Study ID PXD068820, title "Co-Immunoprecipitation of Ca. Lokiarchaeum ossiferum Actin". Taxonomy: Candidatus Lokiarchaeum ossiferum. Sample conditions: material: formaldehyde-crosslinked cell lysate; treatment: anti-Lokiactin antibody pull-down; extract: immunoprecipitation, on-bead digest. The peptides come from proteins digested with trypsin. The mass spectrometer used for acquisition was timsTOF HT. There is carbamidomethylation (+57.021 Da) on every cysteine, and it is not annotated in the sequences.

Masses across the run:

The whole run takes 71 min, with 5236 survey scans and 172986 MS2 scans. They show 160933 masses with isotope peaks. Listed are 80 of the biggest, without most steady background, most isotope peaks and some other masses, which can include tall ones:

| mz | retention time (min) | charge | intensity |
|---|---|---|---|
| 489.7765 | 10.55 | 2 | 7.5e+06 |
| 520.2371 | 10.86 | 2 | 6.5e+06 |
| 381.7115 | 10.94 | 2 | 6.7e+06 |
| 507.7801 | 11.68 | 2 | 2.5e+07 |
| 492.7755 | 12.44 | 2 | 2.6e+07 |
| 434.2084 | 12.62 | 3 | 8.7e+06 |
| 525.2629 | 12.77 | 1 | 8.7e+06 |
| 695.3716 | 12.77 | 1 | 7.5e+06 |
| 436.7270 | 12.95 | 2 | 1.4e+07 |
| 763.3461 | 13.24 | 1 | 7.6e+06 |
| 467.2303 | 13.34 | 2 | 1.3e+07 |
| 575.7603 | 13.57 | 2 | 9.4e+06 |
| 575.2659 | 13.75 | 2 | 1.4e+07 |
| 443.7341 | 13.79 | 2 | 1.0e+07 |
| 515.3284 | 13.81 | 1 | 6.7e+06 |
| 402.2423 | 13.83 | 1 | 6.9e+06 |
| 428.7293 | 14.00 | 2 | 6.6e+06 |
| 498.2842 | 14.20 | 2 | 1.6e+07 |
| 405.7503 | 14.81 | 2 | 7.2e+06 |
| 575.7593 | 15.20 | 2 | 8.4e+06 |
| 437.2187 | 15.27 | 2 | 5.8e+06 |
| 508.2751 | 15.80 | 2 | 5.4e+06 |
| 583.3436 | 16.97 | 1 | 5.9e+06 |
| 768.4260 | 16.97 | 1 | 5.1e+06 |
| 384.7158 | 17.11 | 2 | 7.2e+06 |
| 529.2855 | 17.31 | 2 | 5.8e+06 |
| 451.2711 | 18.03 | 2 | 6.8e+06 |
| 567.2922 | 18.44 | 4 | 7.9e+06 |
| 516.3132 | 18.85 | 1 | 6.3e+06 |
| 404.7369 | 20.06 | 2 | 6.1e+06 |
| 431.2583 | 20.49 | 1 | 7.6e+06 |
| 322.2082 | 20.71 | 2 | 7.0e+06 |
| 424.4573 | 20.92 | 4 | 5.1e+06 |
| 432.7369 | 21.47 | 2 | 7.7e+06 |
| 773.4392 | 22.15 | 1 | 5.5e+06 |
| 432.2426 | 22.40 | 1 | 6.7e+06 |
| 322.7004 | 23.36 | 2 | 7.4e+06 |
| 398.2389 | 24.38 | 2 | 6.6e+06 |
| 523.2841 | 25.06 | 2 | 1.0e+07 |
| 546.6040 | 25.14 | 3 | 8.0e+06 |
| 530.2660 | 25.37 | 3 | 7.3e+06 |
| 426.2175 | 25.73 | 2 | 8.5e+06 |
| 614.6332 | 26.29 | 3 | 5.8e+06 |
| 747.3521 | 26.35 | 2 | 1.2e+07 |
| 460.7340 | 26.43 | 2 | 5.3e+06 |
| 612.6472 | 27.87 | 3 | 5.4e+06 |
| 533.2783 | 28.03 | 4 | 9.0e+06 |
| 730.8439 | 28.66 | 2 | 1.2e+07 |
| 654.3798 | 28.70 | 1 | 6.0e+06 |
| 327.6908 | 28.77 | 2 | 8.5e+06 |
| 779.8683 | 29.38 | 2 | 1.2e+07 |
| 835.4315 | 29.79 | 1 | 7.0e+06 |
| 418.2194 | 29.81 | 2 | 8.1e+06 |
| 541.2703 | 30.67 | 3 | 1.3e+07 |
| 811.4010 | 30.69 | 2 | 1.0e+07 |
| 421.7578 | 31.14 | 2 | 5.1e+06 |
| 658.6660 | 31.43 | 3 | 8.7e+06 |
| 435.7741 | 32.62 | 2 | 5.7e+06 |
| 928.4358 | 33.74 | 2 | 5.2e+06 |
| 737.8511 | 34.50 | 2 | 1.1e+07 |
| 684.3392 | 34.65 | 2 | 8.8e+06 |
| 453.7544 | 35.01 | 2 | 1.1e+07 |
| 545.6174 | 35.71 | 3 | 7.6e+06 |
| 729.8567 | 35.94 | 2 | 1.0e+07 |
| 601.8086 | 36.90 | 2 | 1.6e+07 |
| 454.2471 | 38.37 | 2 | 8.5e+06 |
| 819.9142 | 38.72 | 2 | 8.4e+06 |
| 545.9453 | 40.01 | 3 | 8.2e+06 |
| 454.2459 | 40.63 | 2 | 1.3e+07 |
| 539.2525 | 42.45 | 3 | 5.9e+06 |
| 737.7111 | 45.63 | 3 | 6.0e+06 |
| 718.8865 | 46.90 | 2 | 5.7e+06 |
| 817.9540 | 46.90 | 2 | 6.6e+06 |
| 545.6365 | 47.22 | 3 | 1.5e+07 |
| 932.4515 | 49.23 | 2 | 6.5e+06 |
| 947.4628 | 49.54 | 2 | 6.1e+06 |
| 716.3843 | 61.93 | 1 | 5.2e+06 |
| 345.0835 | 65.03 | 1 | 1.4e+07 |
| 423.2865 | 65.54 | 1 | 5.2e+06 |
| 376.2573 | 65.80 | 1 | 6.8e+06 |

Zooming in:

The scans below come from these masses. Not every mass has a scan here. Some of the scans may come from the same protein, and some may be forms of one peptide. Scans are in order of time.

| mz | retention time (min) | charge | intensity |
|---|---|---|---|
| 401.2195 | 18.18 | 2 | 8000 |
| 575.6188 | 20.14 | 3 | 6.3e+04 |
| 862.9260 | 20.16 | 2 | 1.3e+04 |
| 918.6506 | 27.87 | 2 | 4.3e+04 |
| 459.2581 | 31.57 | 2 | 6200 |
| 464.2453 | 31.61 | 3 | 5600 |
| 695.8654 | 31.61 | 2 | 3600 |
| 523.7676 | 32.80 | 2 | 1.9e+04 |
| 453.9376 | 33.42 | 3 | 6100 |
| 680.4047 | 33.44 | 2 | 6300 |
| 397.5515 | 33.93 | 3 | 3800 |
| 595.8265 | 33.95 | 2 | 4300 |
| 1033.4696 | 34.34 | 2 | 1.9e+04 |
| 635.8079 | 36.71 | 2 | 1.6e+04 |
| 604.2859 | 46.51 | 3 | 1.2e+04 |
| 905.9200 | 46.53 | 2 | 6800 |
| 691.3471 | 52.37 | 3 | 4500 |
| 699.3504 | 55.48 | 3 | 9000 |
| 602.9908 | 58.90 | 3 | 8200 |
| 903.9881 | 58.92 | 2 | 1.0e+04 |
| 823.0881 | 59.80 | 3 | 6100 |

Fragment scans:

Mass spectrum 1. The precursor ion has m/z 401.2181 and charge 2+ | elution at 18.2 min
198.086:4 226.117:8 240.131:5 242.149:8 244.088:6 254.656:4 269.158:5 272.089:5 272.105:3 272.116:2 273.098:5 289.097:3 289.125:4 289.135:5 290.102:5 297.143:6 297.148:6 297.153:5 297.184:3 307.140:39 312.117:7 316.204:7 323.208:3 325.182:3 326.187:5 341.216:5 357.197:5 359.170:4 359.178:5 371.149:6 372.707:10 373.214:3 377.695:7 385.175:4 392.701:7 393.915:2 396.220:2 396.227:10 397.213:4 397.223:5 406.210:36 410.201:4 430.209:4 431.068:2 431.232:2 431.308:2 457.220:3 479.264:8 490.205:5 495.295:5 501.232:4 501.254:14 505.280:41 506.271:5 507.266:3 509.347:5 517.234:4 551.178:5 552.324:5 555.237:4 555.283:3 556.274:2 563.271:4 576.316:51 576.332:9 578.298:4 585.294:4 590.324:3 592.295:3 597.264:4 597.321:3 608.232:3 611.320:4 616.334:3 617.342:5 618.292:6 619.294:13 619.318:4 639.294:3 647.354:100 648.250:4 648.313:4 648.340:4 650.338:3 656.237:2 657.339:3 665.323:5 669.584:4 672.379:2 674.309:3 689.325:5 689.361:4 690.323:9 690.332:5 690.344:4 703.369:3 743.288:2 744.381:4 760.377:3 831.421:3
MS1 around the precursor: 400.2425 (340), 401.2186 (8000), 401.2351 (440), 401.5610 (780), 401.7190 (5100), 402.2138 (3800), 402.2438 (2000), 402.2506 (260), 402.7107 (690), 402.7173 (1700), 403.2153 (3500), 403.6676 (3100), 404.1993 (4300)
Likeliest peptide: GPAAVVCK (99%)
From: 1-deoxy-D-xylulose-5-phosphate synthase (NEF87_004248, A0ABY6HWR4)
Peaks accounted for: 307.140 (y_2) | 406.210 (y_3) | 505.280 (y_4) | 576.316 (y_5) | 647.354 (y_6) | 372.707 (y_7 2+) | 226.117 (b_3) | 297.153 (b_4) | 396.227 (b_5) | 495.295 (b_6) | 289.135 (y_2-H2O) | 269.158 (a_4) | 392.701 (parent-NH3 2+) | 242.149 (internal AAV) | 341.216 (internal AAVV) | 430.209 (internal AVVC)

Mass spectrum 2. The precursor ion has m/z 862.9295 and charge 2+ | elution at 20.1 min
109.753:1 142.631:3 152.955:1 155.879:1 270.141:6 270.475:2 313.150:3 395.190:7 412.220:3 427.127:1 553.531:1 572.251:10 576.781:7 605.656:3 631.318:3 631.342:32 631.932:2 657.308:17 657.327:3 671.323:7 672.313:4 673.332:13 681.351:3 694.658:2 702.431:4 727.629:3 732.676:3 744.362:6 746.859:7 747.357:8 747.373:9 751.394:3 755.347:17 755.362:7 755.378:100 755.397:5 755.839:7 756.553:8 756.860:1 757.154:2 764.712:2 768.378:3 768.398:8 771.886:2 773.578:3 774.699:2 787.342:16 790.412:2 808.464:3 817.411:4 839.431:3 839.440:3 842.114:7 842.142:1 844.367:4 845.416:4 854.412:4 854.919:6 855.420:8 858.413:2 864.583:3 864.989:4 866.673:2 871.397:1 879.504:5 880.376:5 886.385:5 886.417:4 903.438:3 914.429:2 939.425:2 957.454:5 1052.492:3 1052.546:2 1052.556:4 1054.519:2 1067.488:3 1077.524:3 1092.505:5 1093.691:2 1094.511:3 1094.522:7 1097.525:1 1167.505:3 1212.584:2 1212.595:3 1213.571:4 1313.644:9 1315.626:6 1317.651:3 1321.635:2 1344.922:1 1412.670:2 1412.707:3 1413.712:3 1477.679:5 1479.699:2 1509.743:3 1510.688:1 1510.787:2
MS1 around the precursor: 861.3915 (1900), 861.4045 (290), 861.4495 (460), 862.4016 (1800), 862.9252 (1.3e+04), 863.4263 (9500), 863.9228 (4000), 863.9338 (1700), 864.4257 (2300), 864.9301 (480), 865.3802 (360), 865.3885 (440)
Likeliest peptide: SQPVTCNVAHPATNTK (99%)
Peaks accounted for: 631.342 (y_6) | 768.398 (y_7) | 839.440 (y_8) | 1052.546 (y_10) | 1212.584 (y_11) | 1313.644 (y_12) | 657.308 (y_12 2+) | 1412.707 (y_13) | 1509.743 (y_14) | 755.378 (y_14 2+) | 313.150 (b_3) | 412.220 (b_4) | 787.342 (b_7) | 886.417 (b_8) | 957.454 (b_9) | 1094.511 (b_10) | 1477.679 (b_14) | 746.859 (y_14-NH3 2+) | 395.190 (b_4-NH3) | 939.425 (b_9-H2O) | 673.332 (b_13-H2O 2+) | 858.413 (a_8) | 854.412 (parent-NH3 2+) | 572.251 (internal PVTCN) | 671.323 (internal PVTCNV) | 747.357 (y_14-NH3 2+ M+1) | 854.919 (parent-NH3 2+ M+1) | 855.420 (parent-NH3 2+ M+2) | 1413.712 (y_13 M+1)

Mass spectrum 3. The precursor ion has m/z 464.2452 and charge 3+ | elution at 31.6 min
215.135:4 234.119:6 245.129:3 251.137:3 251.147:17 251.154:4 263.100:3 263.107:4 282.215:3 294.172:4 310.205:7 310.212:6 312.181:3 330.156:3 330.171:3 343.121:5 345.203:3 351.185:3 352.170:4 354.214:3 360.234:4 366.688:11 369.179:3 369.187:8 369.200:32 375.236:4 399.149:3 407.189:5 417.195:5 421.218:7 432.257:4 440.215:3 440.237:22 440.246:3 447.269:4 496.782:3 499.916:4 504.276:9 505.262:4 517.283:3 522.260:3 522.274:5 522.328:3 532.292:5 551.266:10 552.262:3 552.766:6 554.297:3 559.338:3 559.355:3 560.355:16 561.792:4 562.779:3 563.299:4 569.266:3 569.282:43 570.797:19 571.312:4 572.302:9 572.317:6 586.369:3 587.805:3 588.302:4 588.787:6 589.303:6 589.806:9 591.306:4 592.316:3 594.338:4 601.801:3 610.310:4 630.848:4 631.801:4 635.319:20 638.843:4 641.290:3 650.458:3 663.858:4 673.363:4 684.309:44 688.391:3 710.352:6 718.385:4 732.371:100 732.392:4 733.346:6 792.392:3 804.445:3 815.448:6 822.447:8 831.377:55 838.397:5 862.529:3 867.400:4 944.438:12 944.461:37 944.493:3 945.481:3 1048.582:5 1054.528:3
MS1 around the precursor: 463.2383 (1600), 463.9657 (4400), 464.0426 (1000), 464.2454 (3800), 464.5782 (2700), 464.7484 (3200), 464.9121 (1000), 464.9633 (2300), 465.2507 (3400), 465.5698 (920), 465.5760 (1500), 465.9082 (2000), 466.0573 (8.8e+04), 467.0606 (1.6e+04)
Likeliest peptide: IHPVIFDEAGHR (99%)
From: 1-deoxy-D-xylulose-5-phosphate synthase (NEF87_004248, A0ABY6HWR4)
Peaks accounted for: 312.181 (y_2) | 369.200 (y_3) | 440.237 (y_4) | 569.282 (y_5) | 684.309 (y_6) | 831.377 (y_7) | 944.461 (y_8) | 522.260 (y_9 2+) | 570.797 (y_10 2+) | 251.154 (b_2) | 447.269 (b_4) | 560.355 (b_5) | 354.214 (b_6 2+) | 822.447 (b_7) | 352.170 (y_3-NH3) | 551.266 (y_5-H2O) | 552.262 (y_5-NH3) | 407.189 (y_7-H2O 2+) | 561.792 (y_10-H2O 2+) | 215.135 (b_4-H2O 2+) | 804.445 (b_7-H2O) | 310.212 (internal PVI)

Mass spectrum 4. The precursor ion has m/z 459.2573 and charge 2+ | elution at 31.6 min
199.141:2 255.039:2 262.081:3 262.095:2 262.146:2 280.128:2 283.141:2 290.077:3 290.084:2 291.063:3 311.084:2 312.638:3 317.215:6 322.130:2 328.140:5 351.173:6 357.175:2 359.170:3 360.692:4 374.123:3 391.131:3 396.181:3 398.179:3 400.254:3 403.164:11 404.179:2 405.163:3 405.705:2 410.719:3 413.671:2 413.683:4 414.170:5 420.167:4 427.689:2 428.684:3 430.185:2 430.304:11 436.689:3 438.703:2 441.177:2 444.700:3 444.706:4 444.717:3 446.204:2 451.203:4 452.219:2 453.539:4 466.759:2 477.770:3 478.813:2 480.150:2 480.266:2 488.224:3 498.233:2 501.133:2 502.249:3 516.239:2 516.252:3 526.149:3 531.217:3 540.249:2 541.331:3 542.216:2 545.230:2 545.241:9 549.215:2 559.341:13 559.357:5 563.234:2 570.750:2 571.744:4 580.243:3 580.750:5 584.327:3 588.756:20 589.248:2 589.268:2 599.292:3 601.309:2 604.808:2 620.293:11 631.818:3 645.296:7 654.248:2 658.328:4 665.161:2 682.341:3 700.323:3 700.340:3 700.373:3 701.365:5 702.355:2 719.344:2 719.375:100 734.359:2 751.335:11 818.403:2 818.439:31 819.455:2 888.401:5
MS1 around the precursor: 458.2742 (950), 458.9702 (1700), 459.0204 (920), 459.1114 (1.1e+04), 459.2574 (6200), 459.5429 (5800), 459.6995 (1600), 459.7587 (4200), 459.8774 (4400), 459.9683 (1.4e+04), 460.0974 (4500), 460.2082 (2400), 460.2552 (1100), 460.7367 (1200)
Likeliest peptide: VVCEILGK (98%)
From: 1-deoxy-D-xylulose-5-phosphate synthase (NEF87_004248, A0ABY6HWR4)
Peaks accounted for: 317.215 (y_3) | 430.304 (y_4) | 559.341 (y_5) | 719.375 (y_6) | 818.439 (y_7) | 199.141 (b_2) | 359.170 (b_3) | 488.224 (b_4) | 601.309 (b_5) | 541.331 (y_5-H2O) | 701.365 (y_6-H2O) | 702.355 (y_6-NH3) | 403.164 (internal CEI)

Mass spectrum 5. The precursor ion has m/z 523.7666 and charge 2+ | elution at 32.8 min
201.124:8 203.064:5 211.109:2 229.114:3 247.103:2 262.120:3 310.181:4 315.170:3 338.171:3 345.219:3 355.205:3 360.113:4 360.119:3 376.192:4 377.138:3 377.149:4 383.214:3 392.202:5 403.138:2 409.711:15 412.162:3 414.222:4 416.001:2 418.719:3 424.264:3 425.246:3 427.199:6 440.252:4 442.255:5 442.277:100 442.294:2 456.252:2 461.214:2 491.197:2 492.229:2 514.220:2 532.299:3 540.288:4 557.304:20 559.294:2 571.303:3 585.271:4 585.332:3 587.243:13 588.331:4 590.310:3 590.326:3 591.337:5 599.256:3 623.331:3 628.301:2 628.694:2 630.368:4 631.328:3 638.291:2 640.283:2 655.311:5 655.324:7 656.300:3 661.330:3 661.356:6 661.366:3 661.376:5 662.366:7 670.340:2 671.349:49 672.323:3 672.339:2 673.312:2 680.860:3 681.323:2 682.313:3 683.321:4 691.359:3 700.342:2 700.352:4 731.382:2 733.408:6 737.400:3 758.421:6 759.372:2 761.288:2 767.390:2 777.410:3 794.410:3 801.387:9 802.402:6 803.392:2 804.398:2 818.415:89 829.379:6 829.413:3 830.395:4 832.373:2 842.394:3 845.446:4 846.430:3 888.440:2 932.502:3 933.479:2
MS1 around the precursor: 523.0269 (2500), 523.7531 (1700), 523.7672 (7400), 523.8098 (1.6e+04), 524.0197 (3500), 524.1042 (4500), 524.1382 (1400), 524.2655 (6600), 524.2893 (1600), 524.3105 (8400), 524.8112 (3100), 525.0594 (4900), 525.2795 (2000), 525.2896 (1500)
Likeliest peptide: EVFNDPGLR (99%)
From: 1-deoxy-D-xylulose-5-phosphate synthase (NEF87_004248, A0ABY6HWR4)
Peaks accounted for: 345.219 (y_3) | 442.277 (y_4) | 557.304 (y_5) | 671.349 (y_6) | 818.415 (y_7) | 409.711 (y_7 2+) | 229.114 (b_2) | 376.192 (b_3) | 424.264 (y_4-H2O) | 425.246 (y_4-NH3) | 801.387 (y_7-NH3) | 211.109 (b_2-H2O) | 587.243 (b_5-H2O) | 201.124 (a_2) | 262.120 (internal FN)

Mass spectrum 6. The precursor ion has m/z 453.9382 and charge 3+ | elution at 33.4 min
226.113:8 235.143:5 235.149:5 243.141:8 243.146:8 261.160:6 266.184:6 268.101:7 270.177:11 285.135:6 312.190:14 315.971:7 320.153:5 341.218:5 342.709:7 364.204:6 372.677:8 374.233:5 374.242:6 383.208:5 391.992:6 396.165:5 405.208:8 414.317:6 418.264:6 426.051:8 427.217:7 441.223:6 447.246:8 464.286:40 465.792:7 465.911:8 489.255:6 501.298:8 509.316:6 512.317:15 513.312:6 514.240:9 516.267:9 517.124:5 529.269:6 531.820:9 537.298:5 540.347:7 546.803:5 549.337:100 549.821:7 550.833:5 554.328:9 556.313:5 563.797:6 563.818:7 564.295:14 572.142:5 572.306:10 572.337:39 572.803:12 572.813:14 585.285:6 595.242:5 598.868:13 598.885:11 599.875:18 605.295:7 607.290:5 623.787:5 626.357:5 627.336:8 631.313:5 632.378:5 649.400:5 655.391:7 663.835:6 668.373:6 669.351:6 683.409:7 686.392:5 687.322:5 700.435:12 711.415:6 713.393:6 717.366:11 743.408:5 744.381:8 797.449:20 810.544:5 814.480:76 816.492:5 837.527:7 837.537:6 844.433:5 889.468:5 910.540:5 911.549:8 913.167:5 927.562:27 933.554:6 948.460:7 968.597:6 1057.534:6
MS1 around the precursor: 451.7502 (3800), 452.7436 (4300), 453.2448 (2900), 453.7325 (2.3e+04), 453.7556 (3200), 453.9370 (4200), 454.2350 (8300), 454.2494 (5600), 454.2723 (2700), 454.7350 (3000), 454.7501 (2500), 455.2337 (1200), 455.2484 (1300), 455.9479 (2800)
Likeliest peptide: YVGLINKPTLNK (99%)
From: 1-deoxy-D-xylulose-5-phosphate synthase (NEF87_004248, A0ABY6HWR4)
Peaks accounted for: 261.160 (y_2) | 374.242 (y_3) | 572.337 (y_5) | 700.435 (y_6) | 814.480 (y_7) | 927.562 (y_8) | 464.286 (y_8 2+) | 549.337 (y_10 2+) | 598.868 (y_11 2+) | 243.146 (y_2-H2O) | 554.328 (y_5-H2O) | 683.409 (y_6-NH3) | 797.449 (y_7-NH3) | 910.540 (y_8-NH3) | 512.317 (y_9-NH3 2+) | 235.143 (a_2) | 312.190 (internal PTL) | 341.218 (internal LIN)

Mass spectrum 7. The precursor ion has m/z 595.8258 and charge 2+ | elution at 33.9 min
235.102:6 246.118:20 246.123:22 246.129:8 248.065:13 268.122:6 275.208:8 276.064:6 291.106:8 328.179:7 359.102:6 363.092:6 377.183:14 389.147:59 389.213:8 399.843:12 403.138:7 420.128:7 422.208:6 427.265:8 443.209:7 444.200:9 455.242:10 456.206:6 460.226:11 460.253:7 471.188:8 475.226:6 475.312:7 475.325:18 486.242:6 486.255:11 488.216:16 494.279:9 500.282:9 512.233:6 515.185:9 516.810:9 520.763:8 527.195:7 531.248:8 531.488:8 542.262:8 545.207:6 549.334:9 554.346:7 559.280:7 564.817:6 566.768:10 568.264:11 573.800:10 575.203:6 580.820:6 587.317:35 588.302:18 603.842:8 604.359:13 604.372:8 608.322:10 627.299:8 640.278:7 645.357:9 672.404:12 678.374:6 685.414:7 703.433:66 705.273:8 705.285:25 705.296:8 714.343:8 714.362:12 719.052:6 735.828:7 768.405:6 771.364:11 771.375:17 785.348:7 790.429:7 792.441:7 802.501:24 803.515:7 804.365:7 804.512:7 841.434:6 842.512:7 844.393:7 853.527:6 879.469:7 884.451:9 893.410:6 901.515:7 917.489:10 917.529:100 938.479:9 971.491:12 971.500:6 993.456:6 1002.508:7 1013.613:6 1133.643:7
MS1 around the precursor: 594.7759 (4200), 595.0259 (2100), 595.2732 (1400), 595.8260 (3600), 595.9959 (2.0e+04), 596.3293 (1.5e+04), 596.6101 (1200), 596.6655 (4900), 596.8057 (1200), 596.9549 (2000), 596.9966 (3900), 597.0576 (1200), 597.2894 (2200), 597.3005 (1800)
Likeliest peptide: CLDVVESLKK (99%)
From: 1-deoxy-D-xylulose-5-phosphate synthase (NEF87_004248, A0ABY6HWR4)
Peaks accounted for: 275.208 (y_2) | 475.325 (y_4) | 604.372 (y_5) | 703.433 (y_6) | 802.501 (y_7) | 917.529 (y_8) | 389.147 (b_3) | 488.216 (b_4) | 785.348 (b_7-H2O) | 246.129 (a_2) | 587.317 (parent-NH3 2+) | 443.209 (internal DVVE)

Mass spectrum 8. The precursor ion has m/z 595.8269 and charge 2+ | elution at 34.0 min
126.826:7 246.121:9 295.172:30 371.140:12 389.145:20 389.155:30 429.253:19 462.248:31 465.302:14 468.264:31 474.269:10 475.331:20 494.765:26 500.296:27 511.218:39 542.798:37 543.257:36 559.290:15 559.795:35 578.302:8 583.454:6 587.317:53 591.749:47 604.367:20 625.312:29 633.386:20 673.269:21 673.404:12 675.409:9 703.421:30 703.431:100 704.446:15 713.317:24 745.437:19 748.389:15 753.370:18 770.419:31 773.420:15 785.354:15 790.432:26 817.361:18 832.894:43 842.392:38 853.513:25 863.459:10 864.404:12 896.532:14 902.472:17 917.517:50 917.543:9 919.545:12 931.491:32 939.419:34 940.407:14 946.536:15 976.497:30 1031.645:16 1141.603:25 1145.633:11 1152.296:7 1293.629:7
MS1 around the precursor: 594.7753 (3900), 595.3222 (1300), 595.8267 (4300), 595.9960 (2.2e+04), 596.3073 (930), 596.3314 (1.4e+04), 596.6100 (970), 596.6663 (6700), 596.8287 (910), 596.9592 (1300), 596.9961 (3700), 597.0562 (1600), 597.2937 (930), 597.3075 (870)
Same precursor as scan 7 and at about the same time. Shared peaks include scan 7's b_3, y_4, y_5, y_6 and y_8.
Likeliest peptide: CLDVVESLKK (95%)
From: 1-deoxy-D-xylulose-5-phosphate synthase (NEF87_004248, A0ABY6HWR4)
Peaks accounted for: 475.331 (y_4) | 604.367 (y_5) | 703.431 (y_6) | 917.543 (y_8) | 389.145 (b_3) | 371.140 (b_3-H2O) | 785.354 (b_7-H2O) | 587.317 (parent-NH3 2+)

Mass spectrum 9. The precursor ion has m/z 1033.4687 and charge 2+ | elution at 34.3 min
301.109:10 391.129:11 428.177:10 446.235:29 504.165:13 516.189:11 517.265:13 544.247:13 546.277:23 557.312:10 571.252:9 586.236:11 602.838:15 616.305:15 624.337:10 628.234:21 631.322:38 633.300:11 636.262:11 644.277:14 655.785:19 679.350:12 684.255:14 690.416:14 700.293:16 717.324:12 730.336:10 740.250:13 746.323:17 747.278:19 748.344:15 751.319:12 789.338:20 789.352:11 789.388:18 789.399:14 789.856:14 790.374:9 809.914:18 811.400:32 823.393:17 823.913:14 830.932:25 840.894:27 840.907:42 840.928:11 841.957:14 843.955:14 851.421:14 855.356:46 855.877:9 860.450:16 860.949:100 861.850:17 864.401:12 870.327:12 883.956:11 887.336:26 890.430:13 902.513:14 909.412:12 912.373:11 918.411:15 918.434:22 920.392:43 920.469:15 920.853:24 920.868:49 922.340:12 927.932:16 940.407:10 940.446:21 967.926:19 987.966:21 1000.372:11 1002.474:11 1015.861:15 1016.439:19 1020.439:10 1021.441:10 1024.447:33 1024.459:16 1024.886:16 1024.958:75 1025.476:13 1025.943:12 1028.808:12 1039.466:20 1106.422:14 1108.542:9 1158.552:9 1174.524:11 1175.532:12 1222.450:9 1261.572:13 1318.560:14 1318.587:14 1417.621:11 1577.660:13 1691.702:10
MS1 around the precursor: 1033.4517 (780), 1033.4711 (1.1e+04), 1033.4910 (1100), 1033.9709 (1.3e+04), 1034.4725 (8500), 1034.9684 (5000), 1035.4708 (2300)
Likeliest peptide: ILMMGSDGSQQEGTNAEAAR (99%)
From: 1-deoxy-D-xylulose-5-phosphate synthase (NEF87_004248, A0ABY6HWR4)
Peaks accounted for: 446.235 (y_4) | 517.265 (y_5) | 631.322 (y_6) | 789.388 (y_8) | 918.434 (y_9) | 1174.524 (y_11) | 1261.572 (y_12) | 1318.587 (y_13) | 717.324 (y_14 2+) | 1577.660 (y_16) | 789.338 (y_16 2+) | 920.392 (y_18 2+) | 546.277 (b_5) | 633.300 (b_6) | 748.344 (b_7) | 1020.439 (b_10) | 1691.702 (y_17-NH3) | 967.926 (y_19-H2O 2+) | 730.336 (b_7-H2O) | 1417.621 (b_14-H2O) | 1024.459 (parent-H2O 2+) | 1024.958 (parent-NH3 2+) | 391.129 (internal MGSD) | 1021.441 (b_10 M+1) | 1175.532 (y_11 M+1)

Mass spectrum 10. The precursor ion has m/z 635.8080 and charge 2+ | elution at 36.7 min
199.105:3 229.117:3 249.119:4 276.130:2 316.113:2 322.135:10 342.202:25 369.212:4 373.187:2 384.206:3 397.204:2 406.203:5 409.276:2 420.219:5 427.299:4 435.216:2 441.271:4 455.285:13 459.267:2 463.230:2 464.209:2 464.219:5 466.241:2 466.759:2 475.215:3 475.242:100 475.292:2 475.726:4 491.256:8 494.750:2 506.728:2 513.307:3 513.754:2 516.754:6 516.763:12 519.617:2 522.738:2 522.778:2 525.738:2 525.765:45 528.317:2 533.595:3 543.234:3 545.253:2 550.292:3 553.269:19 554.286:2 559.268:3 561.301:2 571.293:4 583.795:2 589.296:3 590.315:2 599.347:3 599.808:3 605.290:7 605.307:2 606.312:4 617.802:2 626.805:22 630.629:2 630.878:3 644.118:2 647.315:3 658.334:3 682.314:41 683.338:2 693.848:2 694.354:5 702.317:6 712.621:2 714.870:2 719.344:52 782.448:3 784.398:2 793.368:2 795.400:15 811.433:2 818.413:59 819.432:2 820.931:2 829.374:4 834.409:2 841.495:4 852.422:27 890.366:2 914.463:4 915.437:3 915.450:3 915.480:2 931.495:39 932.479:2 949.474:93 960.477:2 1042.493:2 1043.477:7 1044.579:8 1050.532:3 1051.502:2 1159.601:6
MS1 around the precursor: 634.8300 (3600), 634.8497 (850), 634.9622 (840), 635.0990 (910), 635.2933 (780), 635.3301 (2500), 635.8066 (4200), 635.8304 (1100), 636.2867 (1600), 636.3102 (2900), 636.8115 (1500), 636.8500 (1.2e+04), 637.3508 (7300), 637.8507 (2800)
Likeliest peptide: GYTPGIEFSSGR (99%)
From: 1-deoxy-D-xylulose-5-phosphate synthase (NEF87_004248, A0ABY6HWR4)
Peaks accounted for: 406.203 (y_4) | 553.269 (y_5) | 682.314 (y_6) | 795.400 (y_7) | 852.422 (y_8) | 949.474 (y_9) | 475.242 (y_9 2+) | 1050.532 (y_10) | 525.765 (y_10 2+) | 322.135 (b_3) | 589.296 (b_6) | 834.409 (y_8-H2O) | 466.241 (y_9-H2O 2+) | 516.763 (y_10-H2O 2+) | 571.293 (b_6-H2O) | 561.301 (a_6) | 626.805 (parent-H2O 2+) | 369.212 (internal TPGI)

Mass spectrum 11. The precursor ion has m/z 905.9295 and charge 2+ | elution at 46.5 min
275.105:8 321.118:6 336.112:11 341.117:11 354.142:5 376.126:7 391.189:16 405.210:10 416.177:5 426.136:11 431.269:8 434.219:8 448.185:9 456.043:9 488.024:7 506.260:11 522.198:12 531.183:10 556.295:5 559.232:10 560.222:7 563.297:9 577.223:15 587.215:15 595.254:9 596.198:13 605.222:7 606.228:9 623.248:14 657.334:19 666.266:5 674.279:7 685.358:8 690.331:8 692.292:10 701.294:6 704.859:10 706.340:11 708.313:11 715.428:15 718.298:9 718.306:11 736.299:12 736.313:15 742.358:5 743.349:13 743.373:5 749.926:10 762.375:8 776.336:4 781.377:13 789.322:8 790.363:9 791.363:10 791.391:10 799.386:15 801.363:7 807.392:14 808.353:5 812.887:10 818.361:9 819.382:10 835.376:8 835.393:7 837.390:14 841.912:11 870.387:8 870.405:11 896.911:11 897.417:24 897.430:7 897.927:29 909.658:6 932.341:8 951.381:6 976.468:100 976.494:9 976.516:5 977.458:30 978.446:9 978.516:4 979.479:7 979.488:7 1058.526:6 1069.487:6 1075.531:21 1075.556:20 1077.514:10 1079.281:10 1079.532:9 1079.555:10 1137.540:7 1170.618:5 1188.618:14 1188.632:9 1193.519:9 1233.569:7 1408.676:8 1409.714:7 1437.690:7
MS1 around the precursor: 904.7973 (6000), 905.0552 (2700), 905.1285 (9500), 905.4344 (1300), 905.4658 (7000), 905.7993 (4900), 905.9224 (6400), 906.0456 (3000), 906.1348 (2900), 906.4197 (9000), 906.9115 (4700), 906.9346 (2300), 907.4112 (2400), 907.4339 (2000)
Likeliest peptide: EGTDGYIVAYGEMLHR (99%)
From: 1-deoxy-D-xylulose-5-phosphate synthase (NEF87_004248, A0ABY6HWR4)
Peaks accounted for: 556.295 (y_4) | 685.358 (y_5) | 742.358 (y_6) | 976.468 (y_8) | 1075.531 (y_9) | 1188.618 (y_10) | 1408.676 (y_12) | 704.859 (y_12 2+) | 762.375 (y_13 2+) | 812.887 (y_14 2+) | 736.313 (b_7) | 835.376 (b_8) | 1069.487 (b_10) | 1058.526 (y_9-NH3) | 1170.618 (y_10-H2O) | 605.222 (b_6-H2O) | 718.306 (b_7-H2O) | 708.313 (a_7) | 807.392 (a_8) | 896.911 (parent-H2O 2+) | 897.417 (parent-NH3 2+)

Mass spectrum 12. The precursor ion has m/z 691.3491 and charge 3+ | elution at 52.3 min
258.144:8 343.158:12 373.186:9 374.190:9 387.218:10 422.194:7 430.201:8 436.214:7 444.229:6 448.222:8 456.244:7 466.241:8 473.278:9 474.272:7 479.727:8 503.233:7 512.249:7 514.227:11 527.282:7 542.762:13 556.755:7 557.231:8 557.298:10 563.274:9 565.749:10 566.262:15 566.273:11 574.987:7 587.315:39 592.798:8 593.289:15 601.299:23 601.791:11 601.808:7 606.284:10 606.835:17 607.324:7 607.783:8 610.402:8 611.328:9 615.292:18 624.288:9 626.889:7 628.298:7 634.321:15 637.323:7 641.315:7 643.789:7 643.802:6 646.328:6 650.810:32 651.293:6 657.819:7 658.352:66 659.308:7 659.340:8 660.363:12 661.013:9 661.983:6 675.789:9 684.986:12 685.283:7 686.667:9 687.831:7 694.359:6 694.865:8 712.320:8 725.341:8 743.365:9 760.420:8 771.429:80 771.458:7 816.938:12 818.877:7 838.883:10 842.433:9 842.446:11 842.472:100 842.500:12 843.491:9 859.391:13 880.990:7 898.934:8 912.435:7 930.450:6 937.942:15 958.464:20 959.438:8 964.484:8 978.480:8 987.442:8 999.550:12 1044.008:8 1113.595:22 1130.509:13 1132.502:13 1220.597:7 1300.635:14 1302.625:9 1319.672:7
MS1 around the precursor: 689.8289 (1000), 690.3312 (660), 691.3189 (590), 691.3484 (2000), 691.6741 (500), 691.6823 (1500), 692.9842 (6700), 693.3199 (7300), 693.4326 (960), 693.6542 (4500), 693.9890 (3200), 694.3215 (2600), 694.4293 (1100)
Likeliest peptide: LGHMWSFVN(deam)GVALANPTQK picked at isotope +1 (90%)
From: 1-deoxy-D-xylulose-5-phosphate synthase (NEF87_004248, A0ABY6HWR4)
Peaks accounted for: 473.278 (y_4) | 587.315 (y_5) | 658.352 (y_6) | 771.429 (y_7) | 842.472 (y_8) | 1113.595 (y_11) | 557.298 (y_11 2+) | 606.835 (y_12 2+) | 816.938 (y_15 2+) | 634.321 (y_17 3+) | 712.320 (b_6) | 859.391 (b_7) | 430.201 (b_7 2+) | 958.464 (b_8) | 479.727 (b_8 2+) | 1130.509 (b_10) | 565.749 (b_10 2+) | 615.292 (b_11 2+) | 1300.635 (b_12) | 650.810 (b_12 2+) | 898.934 (b_17 2+) | 258.144 (y_2-NH3) | 456.244 (y_4-NH3) | 641.315 (y_6-NH3) | 556.755 (b_10-H2O 2+) | 606.284 (b_11-H2O 2+)

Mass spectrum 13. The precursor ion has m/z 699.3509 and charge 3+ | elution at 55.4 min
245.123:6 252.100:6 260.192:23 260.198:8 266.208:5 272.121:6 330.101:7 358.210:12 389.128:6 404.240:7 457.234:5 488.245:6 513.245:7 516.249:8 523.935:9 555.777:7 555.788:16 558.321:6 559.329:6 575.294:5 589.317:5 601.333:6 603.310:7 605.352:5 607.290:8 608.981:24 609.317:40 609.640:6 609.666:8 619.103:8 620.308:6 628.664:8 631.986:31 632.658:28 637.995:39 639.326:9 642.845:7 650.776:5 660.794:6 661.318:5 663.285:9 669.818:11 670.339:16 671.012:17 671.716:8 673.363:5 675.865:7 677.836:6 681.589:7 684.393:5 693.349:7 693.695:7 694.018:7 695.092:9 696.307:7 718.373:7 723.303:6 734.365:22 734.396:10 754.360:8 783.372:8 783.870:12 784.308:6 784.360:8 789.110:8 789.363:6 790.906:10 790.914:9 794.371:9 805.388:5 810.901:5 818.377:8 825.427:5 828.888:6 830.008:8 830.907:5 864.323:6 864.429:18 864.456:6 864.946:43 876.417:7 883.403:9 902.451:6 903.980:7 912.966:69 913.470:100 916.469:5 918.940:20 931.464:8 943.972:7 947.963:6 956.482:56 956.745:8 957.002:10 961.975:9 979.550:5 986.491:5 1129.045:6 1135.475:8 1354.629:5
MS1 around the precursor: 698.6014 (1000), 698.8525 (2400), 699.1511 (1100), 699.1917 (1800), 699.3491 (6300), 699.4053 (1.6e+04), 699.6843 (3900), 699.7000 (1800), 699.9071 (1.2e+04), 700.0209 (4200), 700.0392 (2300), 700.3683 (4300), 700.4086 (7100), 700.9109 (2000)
Likeliest peptide: SPSPFILDENGNRFFDIK (99%)
From: 1-deoxy-D-xylulose-5-phosphate synthase (NEF87_004248, A0ABY6HWR4)
Peaks accounted for: 260.198 (y_2) | 555.788 (y_9 2+) | 620.308 (y_10 2+) | 1354.629 (y_11) | 677.836 (y_11 2+) | 734.365 (y_12 2+) | 790.906 (y_13 2+) | 864.429 (y_14 2+) | 912.966 (y_15 2+) | 608.981 (y_15 3+) | 956.482 (y_16 2+) | 637.995 (y_16 3+) | 670.339 (y_17 3+) | 272.121 (b_3) | 516.249 (b_5) | 986.491 (b_9) | 918.940 (b_16 2+) | 903.980 (y_15-H2O 2+) | 947.963 (y_16-NH3 2+) | 693.349 (parent-H2O 3+) | 358.210 (internal PFI) | 609.317 (y_15 3+ M+1) | 913.470 (y_15 2+ M+1)

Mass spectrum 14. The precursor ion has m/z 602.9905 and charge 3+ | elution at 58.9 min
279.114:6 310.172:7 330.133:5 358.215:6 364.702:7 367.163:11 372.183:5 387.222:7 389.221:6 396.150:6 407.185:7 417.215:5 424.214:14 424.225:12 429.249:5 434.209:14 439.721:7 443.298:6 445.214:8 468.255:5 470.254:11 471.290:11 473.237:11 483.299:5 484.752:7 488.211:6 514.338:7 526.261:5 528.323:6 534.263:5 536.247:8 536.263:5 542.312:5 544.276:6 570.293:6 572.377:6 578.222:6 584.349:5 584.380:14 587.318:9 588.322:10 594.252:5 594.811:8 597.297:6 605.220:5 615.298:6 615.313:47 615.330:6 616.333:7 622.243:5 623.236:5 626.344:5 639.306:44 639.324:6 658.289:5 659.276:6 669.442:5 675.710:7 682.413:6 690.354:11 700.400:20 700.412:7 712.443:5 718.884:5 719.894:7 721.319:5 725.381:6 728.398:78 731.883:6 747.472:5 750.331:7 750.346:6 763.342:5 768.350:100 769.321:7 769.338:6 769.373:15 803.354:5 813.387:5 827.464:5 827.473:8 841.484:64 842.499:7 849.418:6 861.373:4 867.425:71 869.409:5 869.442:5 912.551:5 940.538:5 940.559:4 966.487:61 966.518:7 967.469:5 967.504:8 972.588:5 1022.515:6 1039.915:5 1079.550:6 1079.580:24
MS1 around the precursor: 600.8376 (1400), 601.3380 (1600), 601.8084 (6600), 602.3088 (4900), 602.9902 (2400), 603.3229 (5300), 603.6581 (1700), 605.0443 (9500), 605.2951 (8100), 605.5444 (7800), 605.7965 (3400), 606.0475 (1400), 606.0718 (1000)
Likeliest peptide: IGEAPFILVVESQNYK (99%)
From: 1-deoxy-D-xylulose-5-phosphate synthase (NEF87_004248, A0ABY6HWR4)
Peaks accounted for: 310.172 (y_2) | 424.214 (y_3) | 639.306 (y_5) | 768.350 (y_6) | 867.425 (y_7) | 434.209 (y_7 2+) | 966.487 (y_8) | 1079.580 (y_9) | 718.884 (y_12 2+) | 615.313 (b_6) | 728.398 (b_7) | 841.484 (b_8) | 940.559 (b_9) | 407.185 (y_3-NH3) | 534.263 (y_4-H2O) | 750.346 (y_6-H2O) | 849.418 (y_7-H2O) | 588.322 (y_10-NH3 2+) | 597.297 (b_6-H2O) | 587.318 (a_6) | 700.400 (a_7) | 912.551 (a_9) | 429.249 (internal APFI)

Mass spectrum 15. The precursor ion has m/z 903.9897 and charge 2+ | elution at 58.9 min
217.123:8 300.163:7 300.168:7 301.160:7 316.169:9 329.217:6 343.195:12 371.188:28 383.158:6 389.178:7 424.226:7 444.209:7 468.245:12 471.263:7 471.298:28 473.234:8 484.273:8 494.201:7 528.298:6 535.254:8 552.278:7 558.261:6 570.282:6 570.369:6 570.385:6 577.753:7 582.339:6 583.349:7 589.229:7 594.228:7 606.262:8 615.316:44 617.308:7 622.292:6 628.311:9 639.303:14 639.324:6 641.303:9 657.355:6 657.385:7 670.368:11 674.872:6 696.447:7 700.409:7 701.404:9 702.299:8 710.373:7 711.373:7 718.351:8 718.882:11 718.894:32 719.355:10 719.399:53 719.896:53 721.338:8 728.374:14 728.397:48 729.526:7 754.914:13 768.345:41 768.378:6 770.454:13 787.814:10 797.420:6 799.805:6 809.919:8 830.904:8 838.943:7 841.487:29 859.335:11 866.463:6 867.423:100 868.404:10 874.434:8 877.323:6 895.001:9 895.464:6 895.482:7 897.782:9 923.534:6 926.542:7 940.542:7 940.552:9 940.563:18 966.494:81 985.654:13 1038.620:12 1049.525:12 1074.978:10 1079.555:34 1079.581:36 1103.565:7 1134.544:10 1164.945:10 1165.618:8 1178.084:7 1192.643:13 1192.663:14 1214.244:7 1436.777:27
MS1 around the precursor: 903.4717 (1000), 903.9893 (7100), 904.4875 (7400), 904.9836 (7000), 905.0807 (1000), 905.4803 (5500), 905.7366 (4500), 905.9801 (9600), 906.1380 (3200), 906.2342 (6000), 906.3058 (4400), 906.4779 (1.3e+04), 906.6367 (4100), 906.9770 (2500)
The same neutral mass as scan 14, in a different charge state and at about the same time. Recurring here: scan 14's b_8, b_9, y_5, y_6, y_7, y_8, y_9 and y_12 2+.
Likeliest peptide: IGEAPFILVVESQNYK (99%)
From: 1-deoxy-D-xylulose-5-phosphate synthase (NEF87_004248, A0ABY6HWR4)
Peaks accounted for: 424.226 (y_3) | 552.278 (y_4) | 639.303 (y_5) | 768.345 (y_6) | 867.423 (y_7) | 966.494 (y_8) | 1079.581 (y_9) | 1192.663 (y_10) | 670.368 (y_11 2+) | 1436.777 (y_12) | 718.894 (y_12 2+) | 371.188 (b_4) | 468.245 (b_5) | 615.316 (b_6) | 728.397 (b_7) | 841.487 (b_8) | 940.552 (b_9) | 535.254 (y_4-NH3) | 622.292 (y_5-NH3) | 710.373 (y_12-NH3 2+) | 809.919 (y_14-H2O 2+) | 838.943 (y_15-NH3 2+) | 700.409 (a_7) | 895.464 (parent-NH3 2+) | 444.209 (internal VESQ) | 471.298 (internal PFIL) | 570.369 (internal PFILV) | 719.399 (y_12 2+ M+1) | 719.896 (y_12 2+ M+2)

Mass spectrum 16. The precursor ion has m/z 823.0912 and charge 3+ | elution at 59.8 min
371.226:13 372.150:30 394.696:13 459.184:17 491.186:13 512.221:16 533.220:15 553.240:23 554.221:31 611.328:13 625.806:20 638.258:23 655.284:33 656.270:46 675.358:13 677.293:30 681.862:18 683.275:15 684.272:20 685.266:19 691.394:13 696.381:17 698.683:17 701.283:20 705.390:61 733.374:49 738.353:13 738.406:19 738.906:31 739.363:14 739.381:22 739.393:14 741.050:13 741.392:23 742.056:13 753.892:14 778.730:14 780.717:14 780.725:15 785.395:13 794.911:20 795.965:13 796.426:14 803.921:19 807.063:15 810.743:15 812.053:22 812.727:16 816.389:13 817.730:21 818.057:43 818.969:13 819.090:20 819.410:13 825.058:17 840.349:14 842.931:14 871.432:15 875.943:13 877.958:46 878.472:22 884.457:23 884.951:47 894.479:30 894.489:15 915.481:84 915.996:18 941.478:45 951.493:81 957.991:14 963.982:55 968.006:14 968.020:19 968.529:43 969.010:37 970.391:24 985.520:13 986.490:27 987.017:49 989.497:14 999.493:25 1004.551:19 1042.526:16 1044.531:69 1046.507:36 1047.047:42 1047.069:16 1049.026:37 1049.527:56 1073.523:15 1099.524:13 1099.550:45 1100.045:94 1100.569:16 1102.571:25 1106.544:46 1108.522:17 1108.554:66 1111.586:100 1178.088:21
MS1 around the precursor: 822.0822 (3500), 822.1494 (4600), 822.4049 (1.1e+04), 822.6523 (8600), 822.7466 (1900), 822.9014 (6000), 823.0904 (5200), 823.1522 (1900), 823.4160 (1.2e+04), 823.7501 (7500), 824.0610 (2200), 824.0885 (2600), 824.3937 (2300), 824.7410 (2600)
Likeliest peptide: LGVTGLWEQIDHQGLDPYNIAK (90%)
From: 1-deoxy-D-xylulose-5-phosphate synthase (NEF87_004248, A0ABY6HWR4)
Peaks accounted for: 705.390 (y_6) | 963.982 (y_16 2+) | 1049.026 (y_18 2+) | 1099.550 (y_19 2+) | 785.395 (y_21 3+) | 371.226 (b_4) | 675.358 (b_12 2+) | 739.381 (b_13 2+) | 915.481 (y_8-H2O) | 1100.569 (y_10-H2O) | 733.374 (y_13-H2O 2+) | 1049.527 (y_18 2+ M+1) | 1100.045 (y_19 2+ M+1)

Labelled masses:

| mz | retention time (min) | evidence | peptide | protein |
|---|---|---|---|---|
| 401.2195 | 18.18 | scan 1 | GPAAVVCK | 1-deoxy-D-xylulose-5-phosphate synthase (A0ABY6HWR4) |
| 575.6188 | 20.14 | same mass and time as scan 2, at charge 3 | SQPVTCNVAHPATNTK | - |
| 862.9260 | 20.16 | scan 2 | SQPVTCNVAHPATNTK | - |
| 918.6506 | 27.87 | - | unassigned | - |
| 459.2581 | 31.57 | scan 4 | VVCEILGK | 1-deoxy-D-xylulose-5-phosphate synthase (A0ABY6HWR4) |
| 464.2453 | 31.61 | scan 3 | IHPVIFDEAGHR | 1-deoxy-D-xylulose-5-phosphate synthase (A0ABY6HWR4) |
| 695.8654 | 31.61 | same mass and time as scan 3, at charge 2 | IHPVIFDEAGHR | 1-deoxy-D-xylulose-5-phosphate synthase (A0ABY6HWR4) |
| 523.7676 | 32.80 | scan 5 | EVFNDPGLR | 1-deoxy-D-xylulose-5-phosphate synthase (A0ABY6HWR4) |
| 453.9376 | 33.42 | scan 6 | YVGLINKPTLNK | 1-deoxy-D-xylulose-5-phosphate synthase (A0ABY6HWR4) |
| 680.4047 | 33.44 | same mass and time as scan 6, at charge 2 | YVGLINKPTLNK | 1-deoxy-D-xylulose-5-phosphate synthase (A0ABY6HWR4) |
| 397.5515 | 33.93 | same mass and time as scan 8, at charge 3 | CLDVVESLKK | 1-deoxy-D-xylulose-5-phosphate synthase (A0ABY6HWR4) |
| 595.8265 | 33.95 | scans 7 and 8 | CLDVVESLKK | 1-deoxy-D-xylulose-5-phosphate synthase (A0ABY6HWR4) |
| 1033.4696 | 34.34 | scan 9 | ILMMGSDGSQQEGTNAEAAR | 1-deoxy-D-xylulose-5-phosphate synthase (A0ABY6HWR4) |
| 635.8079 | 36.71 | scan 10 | GYTPGIEFSSGR | 1-deoxy-D-xylulose-5-phosphate synthase (A0ABY6HWR4) |
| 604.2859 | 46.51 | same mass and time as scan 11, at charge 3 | EGTDGYIVAYGEMLHR | 1-deoxy-D-xylulose-5-phosphate synthase (A0ABY6HWR4) |
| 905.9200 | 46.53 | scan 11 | EGTDGYIVAYGEMLHR | 1-deoxy-D-xylulose-5-phosphate synthase (A0ABY6HWR4) |
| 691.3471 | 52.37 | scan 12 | LGHMWSFVN(deam)GVALANPTQK picked at isotope +1 | 1-deoxy-D-xylulose-5-phosphate synthase (A0ABY6HWR4) |
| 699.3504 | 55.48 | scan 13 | SPSPFILDENGNRFFDIK | 1-deoxy-D-xylulose-5-phosphate synthase (A0ABY6HWR4) |
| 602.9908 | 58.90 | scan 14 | IGEAPFILVVESQNYK | 1-deoxy-D-xylulose-5-phosphate synthase (A0ABY6HWR4) |
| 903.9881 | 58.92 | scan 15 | IGEAPFILVVESQNYK | 1-deoxy-D-xylulose-5-phosphate synthase (A0ABY6HWR4) |
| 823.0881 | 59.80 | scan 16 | LGVTGLWEQIDHQGLDPYNIAK | 1-deoxy-D-xylulose-5-phosphate synthase (A0ABY6HWR4) |

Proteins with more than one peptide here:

- Scans 1, 3, 4, 5, 6, 7, 8, 9, 10, 11, 12, 13, 14, 15 and 16: 13 peptides of 1-deoxy-D-xylulose-5-phosphate synthase (NEF87_004248, A0ABY6HWR4). These scans cover residues 84-95, 131-181, 249-256, 326-333, 471-479, 486-503, 518-543, 547-558, 567-582 and 610-631 of its 655 residues.